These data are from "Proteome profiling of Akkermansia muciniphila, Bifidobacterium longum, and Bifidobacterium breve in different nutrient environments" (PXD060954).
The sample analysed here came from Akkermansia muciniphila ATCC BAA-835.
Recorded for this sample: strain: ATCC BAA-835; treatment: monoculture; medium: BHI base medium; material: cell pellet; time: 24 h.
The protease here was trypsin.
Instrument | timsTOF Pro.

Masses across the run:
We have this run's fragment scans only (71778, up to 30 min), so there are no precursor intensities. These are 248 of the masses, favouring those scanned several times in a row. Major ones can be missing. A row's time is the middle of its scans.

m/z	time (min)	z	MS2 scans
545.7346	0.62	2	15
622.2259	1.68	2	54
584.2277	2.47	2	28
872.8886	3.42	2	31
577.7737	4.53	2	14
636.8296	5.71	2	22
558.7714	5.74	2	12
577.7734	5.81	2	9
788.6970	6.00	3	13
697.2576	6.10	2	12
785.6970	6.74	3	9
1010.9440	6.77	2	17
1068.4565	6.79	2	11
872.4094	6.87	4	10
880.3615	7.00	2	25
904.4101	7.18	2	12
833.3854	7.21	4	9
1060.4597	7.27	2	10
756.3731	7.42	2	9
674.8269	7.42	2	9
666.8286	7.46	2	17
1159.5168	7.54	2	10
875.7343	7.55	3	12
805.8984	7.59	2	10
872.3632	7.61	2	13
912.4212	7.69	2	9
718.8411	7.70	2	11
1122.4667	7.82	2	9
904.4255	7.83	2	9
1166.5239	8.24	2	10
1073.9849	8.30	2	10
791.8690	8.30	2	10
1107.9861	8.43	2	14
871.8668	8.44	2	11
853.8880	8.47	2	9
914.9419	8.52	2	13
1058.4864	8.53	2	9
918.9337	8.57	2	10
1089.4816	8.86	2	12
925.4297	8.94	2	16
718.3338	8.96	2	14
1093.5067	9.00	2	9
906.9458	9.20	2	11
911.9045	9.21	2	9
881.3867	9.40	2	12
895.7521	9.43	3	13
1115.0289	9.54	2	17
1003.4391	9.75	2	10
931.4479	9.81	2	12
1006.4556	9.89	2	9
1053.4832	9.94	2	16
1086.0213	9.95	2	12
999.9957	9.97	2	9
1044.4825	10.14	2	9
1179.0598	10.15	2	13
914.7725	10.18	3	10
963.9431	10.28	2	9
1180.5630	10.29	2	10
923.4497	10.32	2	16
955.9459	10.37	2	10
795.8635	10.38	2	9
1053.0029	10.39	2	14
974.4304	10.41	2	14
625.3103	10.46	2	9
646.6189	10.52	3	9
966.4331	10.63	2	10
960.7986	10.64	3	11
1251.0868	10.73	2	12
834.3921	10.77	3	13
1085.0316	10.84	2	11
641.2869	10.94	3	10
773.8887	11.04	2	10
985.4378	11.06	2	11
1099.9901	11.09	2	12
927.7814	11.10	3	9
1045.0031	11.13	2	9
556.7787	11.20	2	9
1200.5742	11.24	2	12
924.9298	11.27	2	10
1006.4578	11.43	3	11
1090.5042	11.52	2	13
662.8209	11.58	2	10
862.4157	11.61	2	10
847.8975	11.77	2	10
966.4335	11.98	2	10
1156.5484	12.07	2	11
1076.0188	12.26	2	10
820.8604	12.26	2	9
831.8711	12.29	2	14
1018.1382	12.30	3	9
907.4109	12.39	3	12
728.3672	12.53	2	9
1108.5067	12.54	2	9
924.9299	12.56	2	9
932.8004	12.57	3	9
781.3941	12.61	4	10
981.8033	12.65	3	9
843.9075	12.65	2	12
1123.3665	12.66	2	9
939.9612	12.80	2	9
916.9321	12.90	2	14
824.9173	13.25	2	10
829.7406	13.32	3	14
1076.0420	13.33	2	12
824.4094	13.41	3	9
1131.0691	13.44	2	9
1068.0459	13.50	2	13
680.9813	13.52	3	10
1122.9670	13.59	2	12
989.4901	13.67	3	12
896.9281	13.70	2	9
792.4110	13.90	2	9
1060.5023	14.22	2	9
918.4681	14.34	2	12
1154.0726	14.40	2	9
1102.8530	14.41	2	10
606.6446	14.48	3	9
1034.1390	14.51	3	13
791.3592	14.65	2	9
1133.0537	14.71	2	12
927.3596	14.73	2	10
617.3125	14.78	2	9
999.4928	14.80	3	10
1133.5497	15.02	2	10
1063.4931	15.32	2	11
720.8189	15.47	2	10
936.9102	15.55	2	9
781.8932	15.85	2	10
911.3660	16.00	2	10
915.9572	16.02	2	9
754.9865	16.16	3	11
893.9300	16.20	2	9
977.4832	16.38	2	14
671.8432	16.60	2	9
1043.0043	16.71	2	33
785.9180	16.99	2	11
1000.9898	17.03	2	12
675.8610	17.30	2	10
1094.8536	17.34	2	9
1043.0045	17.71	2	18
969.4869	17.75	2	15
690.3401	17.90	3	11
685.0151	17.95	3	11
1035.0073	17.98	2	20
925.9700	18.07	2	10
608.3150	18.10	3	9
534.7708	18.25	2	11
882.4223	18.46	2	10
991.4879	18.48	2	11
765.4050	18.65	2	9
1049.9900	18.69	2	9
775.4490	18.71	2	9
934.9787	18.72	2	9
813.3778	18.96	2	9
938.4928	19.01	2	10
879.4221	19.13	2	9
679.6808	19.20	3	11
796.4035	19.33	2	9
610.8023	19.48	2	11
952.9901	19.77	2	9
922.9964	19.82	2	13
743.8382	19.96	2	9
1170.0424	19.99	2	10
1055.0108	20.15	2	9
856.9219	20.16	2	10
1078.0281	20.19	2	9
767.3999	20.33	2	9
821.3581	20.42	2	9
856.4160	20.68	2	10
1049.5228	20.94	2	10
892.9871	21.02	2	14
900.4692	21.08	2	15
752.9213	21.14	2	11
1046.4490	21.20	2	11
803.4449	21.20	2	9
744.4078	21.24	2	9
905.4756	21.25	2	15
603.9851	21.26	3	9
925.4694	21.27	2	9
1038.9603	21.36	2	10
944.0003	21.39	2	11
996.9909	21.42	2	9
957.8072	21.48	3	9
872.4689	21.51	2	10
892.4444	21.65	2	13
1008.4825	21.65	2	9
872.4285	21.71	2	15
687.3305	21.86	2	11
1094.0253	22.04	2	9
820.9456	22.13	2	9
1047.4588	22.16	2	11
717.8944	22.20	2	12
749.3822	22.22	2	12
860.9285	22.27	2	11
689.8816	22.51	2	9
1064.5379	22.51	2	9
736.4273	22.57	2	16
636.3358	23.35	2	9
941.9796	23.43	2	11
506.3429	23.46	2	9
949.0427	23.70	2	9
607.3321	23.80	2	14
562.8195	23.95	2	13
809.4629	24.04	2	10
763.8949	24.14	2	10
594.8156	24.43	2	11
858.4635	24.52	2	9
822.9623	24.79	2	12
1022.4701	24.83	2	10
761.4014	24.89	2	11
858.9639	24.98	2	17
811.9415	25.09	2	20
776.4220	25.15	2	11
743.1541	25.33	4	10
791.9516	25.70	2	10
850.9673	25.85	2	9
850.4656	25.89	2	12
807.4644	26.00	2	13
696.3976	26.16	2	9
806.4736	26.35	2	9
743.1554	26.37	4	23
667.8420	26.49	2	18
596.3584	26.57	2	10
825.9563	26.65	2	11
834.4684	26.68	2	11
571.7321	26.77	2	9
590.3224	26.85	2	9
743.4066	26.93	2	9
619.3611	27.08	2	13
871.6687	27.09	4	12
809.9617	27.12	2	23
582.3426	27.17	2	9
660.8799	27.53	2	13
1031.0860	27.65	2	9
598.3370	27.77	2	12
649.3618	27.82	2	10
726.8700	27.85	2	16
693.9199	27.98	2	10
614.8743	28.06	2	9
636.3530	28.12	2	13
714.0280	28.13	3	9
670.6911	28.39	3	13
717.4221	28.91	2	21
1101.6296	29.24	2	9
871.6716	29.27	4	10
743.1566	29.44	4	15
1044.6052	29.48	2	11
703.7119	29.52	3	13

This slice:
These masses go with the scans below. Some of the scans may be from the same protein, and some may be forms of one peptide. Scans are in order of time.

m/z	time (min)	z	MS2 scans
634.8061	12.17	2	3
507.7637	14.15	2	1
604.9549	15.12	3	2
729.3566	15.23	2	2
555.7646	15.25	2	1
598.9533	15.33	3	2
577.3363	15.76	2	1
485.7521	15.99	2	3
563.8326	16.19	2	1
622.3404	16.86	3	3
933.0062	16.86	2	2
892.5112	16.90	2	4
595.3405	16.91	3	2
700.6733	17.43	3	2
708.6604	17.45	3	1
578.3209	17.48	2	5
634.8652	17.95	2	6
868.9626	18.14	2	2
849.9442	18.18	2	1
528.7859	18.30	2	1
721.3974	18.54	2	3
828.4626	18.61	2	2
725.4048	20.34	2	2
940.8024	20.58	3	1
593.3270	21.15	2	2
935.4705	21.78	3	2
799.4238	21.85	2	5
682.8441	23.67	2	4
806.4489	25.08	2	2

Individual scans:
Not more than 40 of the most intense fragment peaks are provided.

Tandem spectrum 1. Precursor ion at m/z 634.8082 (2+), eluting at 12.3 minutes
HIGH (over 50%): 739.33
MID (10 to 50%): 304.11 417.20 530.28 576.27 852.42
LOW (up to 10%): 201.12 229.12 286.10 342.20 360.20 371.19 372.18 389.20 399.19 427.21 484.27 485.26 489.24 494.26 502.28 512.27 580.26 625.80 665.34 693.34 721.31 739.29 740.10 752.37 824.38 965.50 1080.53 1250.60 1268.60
Match: STDLIYSEQGR - 99%
Annotation: 286.10 b3-H2O | 304.11 b3 | 342.20 internal DLI | 360.20 y3 | 389.20 a4 | 399.19 b4-H2O | 417.20 b4 | 489.24 y4 | 502.28 a5 | 512.27 b5-H2O | 530.28 b5 | 576.27 y5 | 625.80 prec-H2O²⁺ | 693.34 b6 | 739.33 y6 | 852.42 y7 | 965.50 y8 | 1080.53 y9 | 1268.60 prec

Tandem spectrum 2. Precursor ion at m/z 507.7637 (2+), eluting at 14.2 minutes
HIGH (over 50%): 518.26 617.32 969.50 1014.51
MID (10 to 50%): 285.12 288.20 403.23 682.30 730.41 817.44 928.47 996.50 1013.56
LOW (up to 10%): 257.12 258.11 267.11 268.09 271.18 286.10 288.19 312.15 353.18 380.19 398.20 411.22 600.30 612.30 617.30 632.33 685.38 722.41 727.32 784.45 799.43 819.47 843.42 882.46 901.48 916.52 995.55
Match: NT[-18.0106]SLVDDIR - 90%
Annotation: 257.12 a3 | 267.11 b3-H2O | 268.09 b3-NH3 | 271.18 y2-NH3 | 285.12 b3 | 288.20 y2 | 380.19 b4-H2O | 398.20 b4 | 403.23 y3 | 518.26 y4 | 600.30 y5-NH3 | 612.30 b6 | 617.32 y5 | 727.32 b7 | 730.41 y6 | 799.43 y7-H2O | 817.44 y7 | 882.46 y8-H2O | 1014.51 prec

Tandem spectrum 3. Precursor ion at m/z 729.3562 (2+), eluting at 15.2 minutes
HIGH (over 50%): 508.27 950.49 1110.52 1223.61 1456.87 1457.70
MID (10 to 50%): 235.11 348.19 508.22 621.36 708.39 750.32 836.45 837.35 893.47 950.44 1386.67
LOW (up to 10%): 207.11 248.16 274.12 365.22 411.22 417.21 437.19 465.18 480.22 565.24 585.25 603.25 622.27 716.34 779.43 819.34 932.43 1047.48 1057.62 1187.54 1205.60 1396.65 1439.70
Match: AYLC[+57.0215]GGGASLPYTK - 99%
Annotation: 207.11 a2 | 235.11 b2 | 248.16 y2 | 274.12 internal LC[+57.0215] | 348.19 b3 | 411.22 y3 | 437.19 internal YLC[+57.0215] | 480.22 a4 | 508.22 b4 | 508.27 y4 | 565.24 b5 | 621.36 y5 | 622.27 b6 | 708.39 y6 | 750.32 b8 | 779.43 y7 | 819.34 b9-H2O | 836.45 y8 | 837.35 b9 | 893.47 y9 | 932.43 b10-H2O | 950.44 b10 | 950.49 y10 | 1047.48 b11 | 1110.52 y11 | 1205.60 y12-H2O | 1223.61 y12 | 1386.67 y13 | 1457.70 prec

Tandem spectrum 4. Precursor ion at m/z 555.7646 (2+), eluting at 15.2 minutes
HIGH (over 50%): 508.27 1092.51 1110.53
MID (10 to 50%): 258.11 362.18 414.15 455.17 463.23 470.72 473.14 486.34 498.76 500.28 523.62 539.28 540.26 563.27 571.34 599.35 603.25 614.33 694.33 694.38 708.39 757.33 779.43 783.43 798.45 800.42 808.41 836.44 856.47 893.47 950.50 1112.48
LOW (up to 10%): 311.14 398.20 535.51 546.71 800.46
Against scan 3, this peptide measures about 347.18 Da lighter. Recurring here: that scan's y4, y6, y7, y8, y9 and y10. Shifted by that mass: that scan's b10 to 603.25 (b7 here).
Match: C[+57.0215]GGGASLPYTK - 99%
Annotation: 508.27 y4 | 603.25 b7 | 708.39 y6 | 779.43 y7 | 836.44 y8 | 893.47 y9 | 950.50 y10

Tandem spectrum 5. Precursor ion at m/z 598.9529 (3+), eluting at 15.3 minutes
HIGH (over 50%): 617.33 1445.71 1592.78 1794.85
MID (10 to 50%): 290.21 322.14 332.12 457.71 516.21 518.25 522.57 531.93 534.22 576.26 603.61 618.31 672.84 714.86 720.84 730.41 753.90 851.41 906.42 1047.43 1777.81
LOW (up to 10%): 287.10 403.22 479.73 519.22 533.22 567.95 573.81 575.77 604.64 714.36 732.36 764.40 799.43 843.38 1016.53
Relative to scan 2, the neutral mass is about 780.32 Da heavier. The peaks in common include scan 2's y3, y4, y5 and y6.
Match: DSFTSDKNTS[-18.0106]LVDDIR - 55% or DSFTSDKNT[-18.0106]SLVDDIR - 15% or DSFTS[-18.0106]DKNTSLVDDIR - 10% or DSFTSD[-18.0106]KNTSLVDDIR - 5%
The peaks do not settle the modification site.
Annotation (top candidate): 332.12 b3-H2O | 403.22 y3 | 518.25 y4 | 533.22 b10²⁺ | 617.33 y5 | 672.84 y12²⁺ | 714.36 y13-H2O²⁺ | 714.86 y13-NH3²⁺ | 730.41 y6 | 799.43 y7 | 1047.43 b10-H2O | 1445.71 y13 | 1592.78 y14 | 1794.85 prec

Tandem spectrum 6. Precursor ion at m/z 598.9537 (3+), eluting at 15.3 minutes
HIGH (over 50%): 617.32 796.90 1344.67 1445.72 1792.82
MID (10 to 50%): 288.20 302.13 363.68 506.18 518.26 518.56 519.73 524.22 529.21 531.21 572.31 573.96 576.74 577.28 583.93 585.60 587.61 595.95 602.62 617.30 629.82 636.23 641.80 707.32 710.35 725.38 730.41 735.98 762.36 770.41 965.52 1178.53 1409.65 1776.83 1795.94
Match: DSFTSDKNT[-18.0106]SLVDDIR - 10% or DSFTS[-18.0106]DKNTSLVDDIR - 10% or DSFTSDKNTS[-18.0106]LVDDIR - 10% or DSFTSD[-18.0106]KNTSLVDDIR - 5%
The peaks do not settle the modification site.
Annotation (top candidate): 288.20 y2 | 518.26 y4 | 524.22 b10-H2O²⁺ | 617.32 y5 | 730.41 y6 | 796.90 y14²⁺ | 1178.53 b11 | 1344.67 y12 | 1445.72 y13

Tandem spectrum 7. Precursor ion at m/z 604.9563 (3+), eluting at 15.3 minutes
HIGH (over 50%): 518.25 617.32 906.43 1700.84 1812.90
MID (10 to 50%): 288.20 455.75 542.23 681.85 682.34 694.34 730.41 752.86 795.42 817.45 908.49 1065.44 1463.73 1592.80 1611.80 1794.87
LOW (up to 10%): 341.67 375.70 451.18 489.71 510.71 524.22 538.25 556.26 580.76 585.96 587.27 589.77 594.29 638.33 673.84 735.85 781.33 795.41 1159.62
Relative to scan 2, the neutral mass is about 798.33 Da heavier. The peaks in common include that scan's y2, y4, y5, y6 and y7.
Match: DSFTSDKNTSLVDDIR - 99%
Annotation: 288.20 y2 | 451.18 b4 | 489.71 b9-H2O²⁺ | 518.25 y4 | 542.23 b10²⁺ | 589.77 b11-H2O²⁺ | 617.32 y5 | 638.33 y11²⁺ | 681.85 y12²⁺ | 730.41 y6 | 781.33 b7 | 817.45 y7 | 1065.44 b10-H2O | 1463.73 y13 | 1592.80 y14-H2O

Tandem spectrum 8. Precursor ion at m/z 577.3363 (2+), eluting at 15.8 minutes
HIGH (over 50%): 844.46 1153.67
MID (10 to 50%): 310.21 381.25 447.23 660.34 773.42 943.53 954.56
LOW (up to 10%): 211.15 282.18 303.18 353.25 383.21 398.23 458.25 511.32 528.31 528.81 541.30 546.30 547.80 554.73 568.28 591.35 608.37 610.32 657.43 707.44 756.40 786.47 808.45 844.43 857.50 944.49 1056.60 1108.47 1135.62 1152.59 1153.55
Match: PIVALNVGSQR - 99%
Annotation: 211.15 b2 | 303.18 y2 | 310.21 b3 | 353.25 a4 | 381.25 b4 | 447.23 y4 | 528.81 y10²⁺ | 546.30 y5 | 591.35 b6-NH3 | 608.37 b6 | 660.34 y6 | 707.44 b7 | 756.40 y7-NH3 | 773.42 y7 | 844.46 y8 | 943.53 y9 | 1056.60 y10 | 1153.67 prec

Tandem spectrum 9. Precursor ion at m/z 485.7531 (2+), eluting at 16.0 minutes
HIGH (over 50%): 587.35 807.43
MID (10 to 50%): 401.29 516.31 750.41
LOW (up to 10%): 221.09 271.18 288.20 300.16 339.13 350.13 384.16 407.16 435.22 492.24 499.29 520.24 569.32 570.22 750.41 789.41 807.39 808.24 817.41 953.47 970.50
Match: YGYADIIR - 99%
Annotation: 221.09 b2 | 271.18 y2-NH3 | 288.20 y2 | 300.16 internal ADI | 350.13 internal YAD | 384.16 b3 | 401.29 y3 | 407.16 internal GYAD | 499.29 y4-NH3 | 516.31 y4 | 570.22 b5 | 587.35 y5 | 750.41 y6 | 807.43 y7 | 970.50 prec

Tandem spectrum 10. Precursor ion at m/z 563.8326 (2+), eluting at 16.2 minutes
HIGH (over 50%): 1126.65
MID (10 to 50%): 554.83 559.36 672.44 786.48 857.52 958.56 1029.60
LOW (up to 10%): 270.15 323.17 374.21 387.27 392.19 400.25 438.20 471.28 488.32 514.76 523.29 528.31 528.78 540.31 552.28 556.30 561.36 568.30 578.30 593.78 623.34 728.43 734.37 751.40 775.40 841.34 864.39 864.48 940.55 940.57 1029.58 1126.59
Match: PATANLATVIR - 99%
Annotation: 270.15 b3 | 323.17 b4-H2O | 387.27 y3 | 438.20 b5-NH3 | 471.28 y9-NH3²⁺ | 488.32 y4 | 540.31 a6 | 554.83 prec-H2O²⁺ | 559.36 y5 | 568.30 b6 | 672.44 y6 | 786.48 y7 | 857.52 y8 | 940.55 y9-H2O | 958.56 y9 | 1029.60 y10 | 1126.65 prec

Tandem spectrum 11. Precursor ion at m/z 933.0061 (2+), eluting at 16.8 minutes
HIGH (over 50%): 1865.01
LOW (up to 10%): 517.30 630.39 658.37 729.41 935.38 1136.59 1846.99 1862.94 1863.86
Match: KLDSTLASYQQLTLQR - 90%
Annotation: 517.30 y4 | 630.39 y5 | 658.37 b6 | 729.41 b7 | 1136.59 y9

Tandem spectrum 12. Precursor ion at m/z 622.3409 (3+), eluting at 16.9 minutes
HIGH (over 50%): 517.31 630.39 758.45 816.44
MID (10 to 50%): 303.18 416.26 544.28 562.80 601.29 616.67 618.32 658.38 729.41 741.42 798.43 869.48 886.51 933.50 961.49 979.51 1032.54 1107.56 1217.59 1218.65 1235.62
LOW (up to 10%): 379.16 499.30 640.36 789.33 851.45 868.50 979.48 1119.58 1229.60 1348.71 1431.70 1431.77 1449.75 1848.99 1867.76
The same neutral mass as scan 11, at another charge and at about the same time. Shared peaks include that scan's b6, b7, y4 and y5.
Match: KLDSTLASYQQLTLQR - 99%
Annotation: 303.18 y2 | 379.16 internal SYQ | 416.26 y3 | 499.30 y4-H2O | 517.31 y4 | 616.67 prec-NH3³⁺ | 618.32 b11²⁺ | 630.39 y5 | 640.36 b6-H2O | 658.38 b6 | 729.41 b7 | 741.42 y6-NH3 | 758.45 y6 | 798.43 b8-H2O | 816.44 b8 | 868.50 y7-H2O | 869.48 y7-NH3 | 886.51 y7 | 961.49 b9-H2O | 979.51 b9 | 1032.54 y8-NH3 | 1107.56 b10 | 1119.58 y9-NH3 | 1235.62 b11 | 1348.71 b12 | 1449.75 b13

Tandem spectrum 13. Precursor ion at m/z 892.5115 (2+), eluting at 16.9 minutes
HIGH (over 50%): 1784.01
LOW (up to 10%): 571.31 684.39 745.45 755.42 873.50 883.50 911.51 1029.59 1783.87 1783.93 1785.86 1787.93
Match: KAEEILAGVQPTVTSIK - 90%
Annotation: 571.31 b5 | 684.39 b6 | 745.45 y7 | 755.42 b7 | 873.50 y8 | 883.50 prec-H2O²⁺ | 911.51 b9 | 1029.59 y10 | 1784.01 prec

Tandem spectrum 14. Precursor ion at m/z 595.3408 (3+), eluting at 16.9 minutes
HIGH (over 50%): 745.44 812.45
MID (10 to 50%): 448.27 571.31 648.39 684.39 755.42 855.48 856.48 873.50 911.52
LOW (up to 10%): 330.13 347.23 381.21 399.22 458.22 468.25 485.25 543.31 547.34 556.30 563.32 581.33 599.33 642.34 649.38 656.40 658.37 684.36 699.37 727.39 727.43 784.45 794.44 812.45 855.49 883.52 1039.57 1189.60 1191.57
Same neutral mass as scan 13, in a different charge state and at about the same time. Recurring here: scan 13's b5, b6, b7, b9, y7 and y8.
Match: KAEEILAGVQPTVTSIK - 99%
Annotation: 330.13 internal AEE | 347.23 y3 | 399.22 internal PTVT | 448.27 y4 | 458.22 b4 | 543.31 a5 | 547.34 y5 | 571.31 b5 | 599.33 internal PTVTSI | 648.39 y6 | 656.40 a6 | 684.39 b6 | 727.43 y7-H2O | 745.44 y7 | 755.42 b7 | 784.45 a8 | 794.44 b8-H2O | 812.45 b8 | 855.49 y8-H2O | 873.50 y8 | 883.52 a9 | 911.52 b9 | 1039.57 b10

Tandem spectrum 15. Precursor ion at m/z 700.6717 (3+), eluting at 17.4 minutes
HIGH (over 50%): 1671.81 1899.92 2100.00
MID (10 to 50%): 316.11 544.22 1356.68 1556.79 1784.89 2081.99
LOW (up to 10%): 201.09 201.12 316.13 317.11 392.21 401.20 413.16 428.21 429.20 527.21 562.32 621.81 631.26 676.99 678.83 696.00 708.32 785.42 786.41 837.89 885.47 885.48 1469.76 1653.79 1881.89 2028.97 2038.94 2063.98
Match: AEDLDSLNDEIVSHGLSTGK - 99%
Annotation: 201.09 b2 | 201.12 internal SL | 316.11 b3 | 392.21 y4 | 401.20 a4 | 429.20 b4 | 544.22 b5 | 562.32 y6 | 621.81 y12²⁺ | 631.26 b6 | 678.83 y13²⁺ | 786.41 y8 | 885.48 y9 | 1356.68 y13 | 1469.76 y14 | 1556.79 y15 | 1653.79 y16-H2O | 1671.81 y16 | 1784.89 y17 | 1881.89 y18-H2O | 1899.92 y18 | 2028.97 y19 | 2100.00 prec

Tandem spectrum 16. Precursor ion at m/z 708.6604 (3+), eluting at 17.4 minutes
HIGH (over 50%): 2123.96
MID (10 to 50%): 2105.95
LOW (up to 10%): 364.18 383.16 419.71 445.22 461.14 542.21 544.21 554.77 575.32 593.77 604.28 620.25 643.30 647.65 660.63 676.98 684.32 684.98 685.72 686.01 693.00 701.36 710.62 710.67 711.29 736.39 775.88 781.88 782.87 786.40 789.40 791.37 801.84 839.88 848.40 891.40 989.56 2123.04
Match: AEDLDSLNDEIVSHGLSTGK with an aluminium ion in place of three protons (+23.958 Da) (unlocalised) - 40%
Annotation: 684.98 y19³⁺ | 781.88 y15-H2O²⁺ | 786.40 y8 | 801.84 b15-NH3²⁺ | 839.88 y16-NH3²⁺ | 848.40 y16²⁺ | 2123.96 prec

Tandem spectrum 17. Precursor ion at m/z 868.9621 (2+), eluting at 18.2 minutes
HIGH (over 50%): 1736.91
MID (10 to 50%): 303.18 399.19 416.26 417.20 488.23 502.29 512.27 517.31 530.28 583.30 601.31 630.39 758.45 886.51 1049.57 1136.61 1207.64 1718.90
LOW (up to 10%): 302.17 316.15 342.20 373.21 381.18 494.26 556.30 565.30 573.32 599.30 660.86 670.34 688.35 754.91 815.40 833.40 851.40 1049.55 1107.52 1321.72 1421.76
Compared with scan 11, this peptide measures about 128.09 Da lighter. The peaks in common include that scan's y4, y5 and y9. Shifted by that mass: scan 11's b6 to 530.28 (b5 here), b7 to 601.31 (b6 here).
Match: LDSTLASYQQLTLQR - 98%
Annotation: 302.17 internal STL | 303.18 y2 | 316.15 b3 | 373.21 internal STLA | 399.19 b4-H2O | 416.26 y3 | 417.20 b4 | 502.29 a5 | 512.27 b5-H2O | 517.31 y4 | 530.28 b5 | 573.32 a6 | 583.30 b6-H2O | 601.31 b6 | 630.39 y5 | 660.86 y11²⁺ | 670.34 b7-H2O | 688.35 b7 | 754.91 y13²⁺ | 758.45 y6 | 833.40 b8-H2O | 851.40 b8 | 886.51 y7 | 1049.57 y8 | 1107.52 b10 | 1136.61 y9 | 1207.64 y10 | 1421.76 y12 | 1736.91 prec

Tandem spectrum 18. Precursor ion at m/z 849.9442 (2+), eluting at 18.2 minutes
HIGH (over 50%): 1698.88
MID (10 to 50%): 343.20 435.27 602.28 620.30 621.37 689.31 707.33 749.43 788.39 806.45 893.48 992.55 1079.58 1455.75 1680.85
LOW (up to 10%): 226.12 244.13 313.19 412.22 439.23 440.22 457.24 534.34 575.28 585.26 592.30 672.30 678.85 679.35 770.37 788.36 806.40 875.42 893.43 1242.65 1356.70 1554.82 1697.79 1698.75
Match: GSVVNYSVSGQSVFIR - 99%
Annotation: 226.12 b3-H2O | 244.13 b3 | 313.19 internal VVN | 343.20 b4 | 435.27 y3 | 439.23 b5-H2O | 440.22 b5-NH3 | 457.24 b5 | 534.34 y4 | 592.30 a6 | 620.30 b6 | 621.37 y5 | 678.85 y12²⁺ | 679.35 y12²⁺+i | 707.33 b7 | 749.43 y6 | 788.39 b8-H2O | 806.40 b8 | 806.45 y7 | 875.42 b9-H2O | 893.43 b9 | 893.48 y8 | 992.55 y9 | 1079.58 y10 | 1242.65 y11 | 1356.70 y12 | 1455.75 y13 | 1554.82 y14 | 1698.88 prec

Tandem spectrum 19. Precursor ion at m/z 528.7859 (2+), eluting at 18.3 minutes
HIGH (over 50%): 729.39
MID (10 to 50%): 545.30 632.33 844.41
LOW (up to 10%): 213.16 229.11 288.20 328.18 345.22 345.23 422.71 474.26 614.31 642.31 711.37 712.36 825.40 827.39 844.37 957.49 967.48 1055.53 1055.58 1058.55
Match: VLDPSAEGLR - 99%
Annotation: 213.16 b2 | 288.20 y2 | 328.18 b3 | 345.22 y3 | 422.71 y8²⁺ | 474.26 y4 | 545.30 y5 | 632.33 y6 | 711.37 y7-H2O | 712.36 b7 | 729.39 y7 | 827.39 y8-NH3 | 844.41 y8 | 957.49 y9

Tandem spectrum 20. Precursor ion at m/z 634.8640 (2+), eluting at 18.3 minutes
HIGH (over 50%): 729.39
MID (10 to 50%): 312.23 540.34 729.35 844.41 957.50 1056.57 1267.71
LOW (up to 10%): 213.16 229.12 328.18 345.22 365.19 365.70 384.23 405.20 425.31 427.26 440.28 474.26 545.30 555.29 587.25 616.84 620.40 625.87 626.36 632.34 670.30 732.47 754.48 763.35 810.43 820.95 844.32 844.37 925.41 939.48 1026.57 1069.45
Against scan 19, this peptide measures about 212.16 Da heavier. The peaks in common include that scan's y3, y4, y5, y6, y7, y8 and y9. Shifted by that mass: that scan's b2 to 425.31 (b4 here), b3 to 540.34 (b5 here).
Match: LVVLDPSAEGLR - 99%
Annotation: 213.16 b2 | 229.12 internal LD | 312.23 b3 | 328.18 internal VLD | 345.22 y3 | 365.19 y7²⁺ | 425.31 b4 | 427.26 internal VVLD | 474.26 y4 | 540.34 b5 | 545.30 y5 | 625.87 prec-H2O²⁺ | 626.36 prec-NH3²⁺ | 632.34 y6 | 729.39 y7 | 844.41 y8 | 939.48 y9-H2O | 957.50 y9 | 1056.57 y10

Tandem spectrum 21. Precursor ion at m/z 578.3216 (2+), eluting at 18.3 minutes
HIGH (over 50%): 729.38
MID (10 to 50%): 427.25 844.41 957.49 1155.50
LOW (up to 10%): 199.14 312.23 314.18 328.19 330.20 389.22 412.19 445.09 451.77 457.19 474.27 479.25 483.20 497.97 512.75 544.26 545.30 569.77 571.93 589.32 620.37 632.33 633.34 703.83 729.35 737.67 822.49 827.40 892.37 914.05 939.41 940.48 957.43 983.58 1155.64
Compared with scan 19, the neutral mass is about 99.07 Da heavier. Shared peaks include scan 19's y4, y5, y6, y7, y8 and y9. Moved by the same mass: scan 19's b2 to 312.23 (b3 here), b3 to 427.25 (b4 here).
Match: VVLDPSAEGLR - 99%
Annotation: 199.14 b2 | 312.23 b3 | 328.19 internal VLD | 427.25 b4 | 474.27 y4 | 479.25 y9²⁺ | 545.30 y5 | 632.33 y6 | 729.38 y7 | 844.41 y8 | 957.49 y9

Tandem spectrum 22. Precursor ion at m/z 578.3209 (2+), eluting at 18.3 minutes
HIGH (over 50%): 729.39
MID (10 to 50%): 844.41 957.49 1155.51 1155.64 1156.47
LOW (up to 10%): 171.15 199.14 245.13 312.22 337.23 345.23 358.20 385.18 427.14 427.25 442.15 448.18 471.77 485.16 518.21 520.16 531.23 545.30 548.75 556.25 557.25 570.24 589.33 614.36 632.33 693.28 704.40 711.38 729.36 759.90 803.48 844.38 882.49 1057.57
The same precursor as scan 21 and at about the same time. The peaks in common include that scan's b2, b3, b4, y5, y6, y7, y8 and y9.
Match: VVLDPSAEGLR - 99%
Annotation: 171.15 a2 | 199.14 b2 | 312.22 b3 | 345.23 y3 | 427.25 b4 | 545.30 y5 | 632.33 y6 | 711.38 y7-H2O | 729.39 y7 | 844.41 y8 | 957.49 y9 | 1155.64 prec

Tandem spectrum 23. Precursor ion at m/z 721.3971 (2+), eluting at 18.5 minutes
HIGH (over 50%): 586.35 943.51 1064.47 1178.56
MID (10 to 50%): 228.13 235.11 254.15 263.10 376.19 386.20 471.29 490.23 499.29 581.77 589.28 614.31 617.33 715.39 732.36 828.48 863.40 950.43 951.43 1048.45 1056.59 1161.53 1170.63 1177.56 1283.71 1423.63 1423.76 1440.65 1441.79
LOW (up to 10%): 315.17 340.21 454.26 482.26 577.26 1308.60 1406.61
Match: ASLNIDLEPTAVAK - 99%
Annotation: 254.15 b3-H2O | 315.17 internal SLN | 386.20 b4 | 471.29 y5-H2O | 482.26 b5-NH3 | 499.29 b5 | 586.35 y6 | 614.31 b6 | 715.39 y7 | 828.48 y8 | 943.51 y9 | 1056.59 y10 | 1170.63 y11 | 1283.71 y12 | 1441.79 prec
Looks chimeric with: DFLNSMDNNLTR (2+), giving 263.10 b2 | 376.19 b3 | 490.23 b4 | 577.26 b5 | 617.33 y5 | 732.36 y6 | 863.40 y7 | 950.43 y8 | 1064.47 y9 | 1177.56 y10

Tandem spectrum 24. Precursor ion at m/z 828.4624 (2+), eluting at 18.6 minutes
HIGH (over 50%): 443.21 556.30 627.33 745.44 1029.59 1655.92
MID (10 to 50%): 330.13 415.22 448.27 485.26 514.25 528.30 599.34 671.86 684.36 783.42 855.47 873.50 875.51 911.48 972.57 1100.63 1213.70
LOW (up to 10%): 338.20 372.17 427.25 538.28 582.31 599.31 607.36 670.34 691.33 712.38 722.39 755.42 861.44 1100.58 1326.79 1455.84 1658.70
Compared with scan 14, the neutral mass is about 128.09 Da lighter. Recurring here: scan 14's y4, y7 and y8. Moved by the same mass: scan 14's b4 to 330.13 (b3 here), b5 to 443.21 (b4 here), b6 to 556.30 (b5 here), b7 to 627.33 (b6 here), b8 to 684.36 (b7 here).
Match: AEEILAGVQPTVTSIK - 99%
Annotation: 330.13 b3 | 372.17 internal EEI | 415.22 a4 | 427.25 internal EILA | 443.21 b4 | 448.27 y4 | 485.26 internal EEIL | 528.30 a5 | 538.28 b5-H2O | 556.30 b5 | 599.34 a6 | 607.36 y12²⁺ | 627.33 b6 | 684.36 b7 | 745.44 y7 | 755.42 a8 | 783.42 b8 | 873.50 y8 | 911.48 b9 | 972.57 y9 | 1029.59 y10 | 1100.63 y11 | 1326.79 y13 | 1455.84 y14 | 1655.92 prec

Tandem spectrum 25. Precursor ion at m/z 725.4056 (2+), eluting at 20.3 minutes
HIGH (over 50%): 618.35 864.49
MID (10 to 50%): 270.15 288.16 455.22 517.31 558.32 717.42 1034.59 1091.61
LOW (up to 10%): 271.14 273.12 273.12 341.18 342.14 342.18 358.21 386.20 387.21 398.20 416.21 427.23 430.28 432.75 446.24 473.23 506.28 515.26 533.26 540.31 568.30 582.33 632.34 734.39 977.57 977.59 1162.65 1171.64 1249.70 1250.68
Match: SISAGGIFVTSAIAR - 99%
Annotation: 270.15 b3-H2O | 273.12 internal SAGG | 288.16 b3 | 341.18 b4-H2O | 398.20 b5-H2O | 416.21 b5 | 430.28 y4 | 432.75 y8²⁺ | 455.22 b6-H2O | 473.23 b6 | 517.31 y5 | 568.30 b7-H2O | 618.35 y6 | 717.42 y7 | 864.49 y8 | 1034.59 y10 | 1091.61 y11 | 1162.65 y12 | 1249.70 y13

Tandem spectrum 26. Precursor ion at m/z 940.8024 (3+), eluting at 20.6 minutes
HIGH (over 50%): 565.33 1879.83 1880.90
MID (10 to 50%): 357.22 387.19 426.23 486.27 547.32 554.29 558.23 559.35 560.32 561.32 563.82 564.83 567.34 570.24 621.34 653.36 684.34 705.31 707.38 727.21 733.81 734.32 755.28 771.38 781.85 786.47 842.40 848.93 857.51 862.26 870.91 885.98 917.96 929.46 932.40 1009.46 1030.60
Relative to scan 10, this peptide measures about 1693.73 Da heavier. Shared peaks include that scan's y5, y7 and y8.
Match: TTSGLVSM[+15.9949]SNGQTEGLDPATANLATVIR - 60%
Annotation: 559.35 y5 | 563.82 y11²⁺ | 621.34 y12²⁺ | 786.47 y7 | 857.51 y8

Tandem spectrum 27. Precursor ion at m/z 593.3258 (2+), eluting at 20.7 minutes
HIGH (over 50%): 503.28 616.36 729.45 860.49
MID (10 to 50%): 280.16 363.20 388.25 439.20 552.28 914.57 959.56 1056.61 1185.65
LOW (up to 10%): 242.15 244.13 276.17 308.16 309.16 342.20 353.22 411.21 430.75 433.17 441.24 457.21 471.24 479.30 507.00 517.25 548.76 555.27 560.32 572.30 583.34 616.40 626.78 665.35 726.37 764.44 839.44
Match: EPVMLIDIGAK - 90%
Annotation: 308.16 b3-H2O | 342.20 internal LID | 388.25 y4 | 430.75 y8²⁺ | 439.20 b4-H2O | 457.21 b4 | 503.28 y5 | 552.28 b5-H2O | 616.36 y6 | 729.45 y7 | 860.49 y8 | 959.56 y9 | 1056.61 y10 | 1185.65 prec

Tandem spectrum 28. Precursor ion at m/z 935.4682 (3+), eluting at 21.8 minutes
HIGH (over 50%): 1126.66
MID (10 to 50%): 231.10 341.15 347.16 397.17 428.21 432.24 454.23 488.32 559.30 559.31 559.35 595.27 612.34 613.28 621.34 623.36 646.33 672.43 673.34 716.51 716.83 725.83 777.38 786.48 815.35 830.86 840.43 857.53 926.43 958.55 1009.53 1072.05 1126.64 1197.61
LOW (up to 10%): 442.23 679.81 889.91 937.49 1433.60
Compared with scan 10, the neutral mass is about 1677.73 Da heavier. Recurring here: scan 10's y4, y5, y6, y7, y8 and y9.
Match: TTSGLVSMSNGQTEGLDPATANLATVIR - 90%
Annotation: 347.16 b4 | 442.23 b5-H2O | 488.32 y4 | 559.31 b6 | 559.35 y5 | 612.34 y12-H2O²⁺ | 621.34 y12²⁺ | 646.33 b7 | 672.43 y6 | 777.38 b8 | 786.48 y7 | 857.53 y8 | 958.55 y9 | 1126.66 y11 | 1433.60 b15-NH3

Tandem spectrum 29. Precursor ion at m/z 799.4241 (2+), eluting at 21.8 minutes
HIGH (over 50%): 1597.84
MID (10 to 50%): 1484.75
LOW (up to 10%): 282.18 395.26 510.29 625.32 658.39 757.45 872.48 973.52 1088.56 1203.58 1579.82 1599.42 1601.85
Match: LPALDDTDVEQLIR - 99%
Annotation: 282.18 b3 | 395.26 b4 | 510.29 b5 | 625.32 b6 | 658.39 y5 | 757.45 y6 | 872.48 y7 | 973.52 y8 | 1088.56 y9 | 1203.58 y10 | 1484.75 y13 | 1597.84 prec

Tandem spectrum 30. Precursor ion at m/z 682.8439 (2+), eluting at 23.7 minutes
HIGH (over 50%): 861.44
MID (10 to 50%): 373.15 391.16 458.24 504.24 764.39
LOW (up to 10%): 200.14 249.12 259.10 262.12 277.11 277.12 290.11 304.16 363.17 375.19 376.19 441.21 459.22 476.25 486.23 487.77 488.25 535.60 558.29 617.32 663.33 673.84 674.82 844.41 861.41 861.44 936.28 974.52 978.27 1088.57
Match: EFNIPFLEAER - 99%
Annotation: 249.12 a2 | 259.10 b2-H2O | 262.12 internal FN | 277.12 b2 | 304.16 y2 | 363.17 a3 | 373.15 b3-H2O | 375.19 y3 | 391.16 b3 | 476.25 a4 | 486.23 b4-H2O | 487.77 y8²⁺ | 504.24 b4 | 558.29 internal PFLEA | 617.32 y5 | 673.84 prec-H2O²⁺ | 764.39 y6 | 844.41 b7-NH3 | 861.44 y7 | 861.44 b7 | 974.52 y8 | 1088.57 y9

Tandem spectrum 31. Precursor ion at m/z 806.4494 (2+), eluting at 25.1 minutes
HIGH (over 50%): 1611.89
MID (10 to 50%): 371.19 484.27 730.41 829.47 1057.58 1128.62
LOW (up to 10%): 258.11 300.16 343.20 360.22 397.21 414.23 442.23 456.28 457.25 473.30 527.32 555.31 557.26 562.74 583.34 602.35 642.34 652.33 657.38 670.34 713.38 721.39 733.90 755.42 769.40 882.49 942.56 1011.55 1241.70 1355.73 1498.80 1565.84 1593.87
Match: IGEAIADLVQELNVK - 99%
Annotation: 258.11 internal QE | 300.16 b3 | 343.20 y3-NH3 | 360.22 y3 | 371.19 b4 | 456.28 y4-NH3 | 473.30 y4 | 484.27 b5 | 555.31 b6 | 602.35 y5 | 642.34 a7 | 652.33 b7-H2O | 670.34 b7 | 713.38 y6-NH3 | 721.39 y13²⁺ | 730.41 y6 | 829.47 y7 | 882.49 b9 | 942.56 y8 | 1057.58 y9 | 1128.62 y10 | 1241.70 y11 | 1498.80 y14 | 1611.89 prec

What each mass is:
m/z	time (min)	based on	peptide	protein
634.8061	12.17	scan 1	STDLIYSEQGR	Cell division protein FtsA (A0AAX0WL85)
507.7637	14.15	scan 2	NT[-18.0106]SLVDDIR	Cell division protein FtsA (A0AAX0WL85)
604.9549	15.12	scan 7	DSFTSDKNTSLVDDIR	Cell division protein FtsA (A0AAX0WL85)
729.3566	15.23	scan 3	AYLC[+57.0215]GGGASLPYTK	Cell division protein FtsA (A0AAX0WL85)
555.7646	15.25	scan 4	C[+57.0215]GGGASLPYTK	Cell division protein FtsA (A0AAX0WL85)
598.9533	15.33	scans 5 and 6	DSFTSDKNTS[-18.0106]LVDDIR (site uncertain)	Cell division protein FtsA (A0AAX0WL85)
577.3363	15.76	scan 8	PIVALNVGSQR	Cell division protein FtsA (A0AAX0WL85)
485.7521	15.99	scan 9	YGYADIIR	Cell division protein FtsA (A0AAX0WL85)
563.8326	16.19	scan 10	PATANLATVIR	Cell division protein FtsA (A0AAX0WL85)
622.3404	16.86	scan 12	KLDSTLASYQQLTLQR	Cell division protein FtsA (A0AAX0WL85)
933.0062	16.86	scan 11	KLDSTLASYQQLTLQR	Cell division protein FtsA (A0AAX0WL85)
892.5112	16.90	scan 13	KAEEILAGVQPTVTSIK	Cell division protein FtsA (A0AAX0WL85)
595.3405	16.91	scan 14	KAEEILAGVQPTVTSIK	Cell division protein FtsA (A0AAX0WL85)
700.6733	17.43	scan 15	AEDLDSLNDEIVSHGLSTGK	Cell division protein FtsA (A0AAX0WL85)
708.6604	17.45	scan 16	AEDLDSLNDEIVSHGLSTGK + an aluminium ion in place of three protons (+23.958 Da) (site open) (only a guess)	Cell division protein FtsA (A0AAX0WL85), if the peptide is right
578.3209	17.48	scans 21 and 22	VVLDPSAEGLR	Cell division protein FtsA (A0AAX0WL85)
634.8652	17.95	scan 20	LVVLDPSAEGLR	Cell division protein FtsA (A0AAX0WL85)
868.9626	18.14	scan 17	LDSTLASYQQLTLQR	Cell division protein FtsA (A0AAX0WL85)
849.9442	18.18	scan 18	GSVVNYSVSGQSVFIR	Cell division protein FtsA (A0AAX0WL85)
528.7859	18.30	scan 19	VLDPSAEGLR	Cell division protein FtsA (A0AAX0WL85)
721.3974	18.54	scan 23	ASLNIDLEPTAVAK	Cell division protein FtsA (A0AAX0WL85)
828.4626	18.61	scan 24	AEEILAGVQPTVTSIK	Cell division protein FtsA (A0AAX0WL85)
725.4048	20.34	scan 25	SISAGGIFVTSAIAR	Cell division protein FtsA (A0AAX0WL85)
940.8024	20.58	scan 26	TTSGLVSM[+15.9949]SNGQTEGLDPATANLATVIR (uncertain)	Cell division protein FtsA (A0AAX0WL85), if the peptide is right
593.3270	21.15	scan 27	EPVMLIDIGAK	Cell division protein FtsA (A0AAX0WL85)
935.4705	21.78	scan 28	TTSGLVSMSNGQTEGLDPATANLATVIR	Cell division protein FtsA (A0AAX0WL85)
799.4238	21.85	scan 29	LPALDDTDVEQLIR	Cell division protein FtsA (A0AAX0WL85)
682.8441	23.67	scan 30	EFNIPFLEAER	Cell division protein FtsA (A0AAX0WL85)
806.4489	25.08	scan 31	IGEAIADLVQELNVK	Cell division protein FtsA (A0AAX0WL85)

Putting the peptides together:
- Scans 1, 2, 3, 4, 5, 7, 8, 9, 10, 11, 12, 13, 14, 15, 17, 18, 19, 20, 21, 22, 23, 24, 25, 27, 28, 29, 30 and 31: 24 peptides of Cell division protein FtsA (CXT95_03045, A0AAX0WL85). These scans cover residues 6-16, 39-50, 54-84, 88-101, 138-157, 178-199, 204-229, 232-259, 288-301, 353-366, 401-417, 432-455 and 495-510 of its 612 residues. Scans 6, 16 and 26 may belong here too.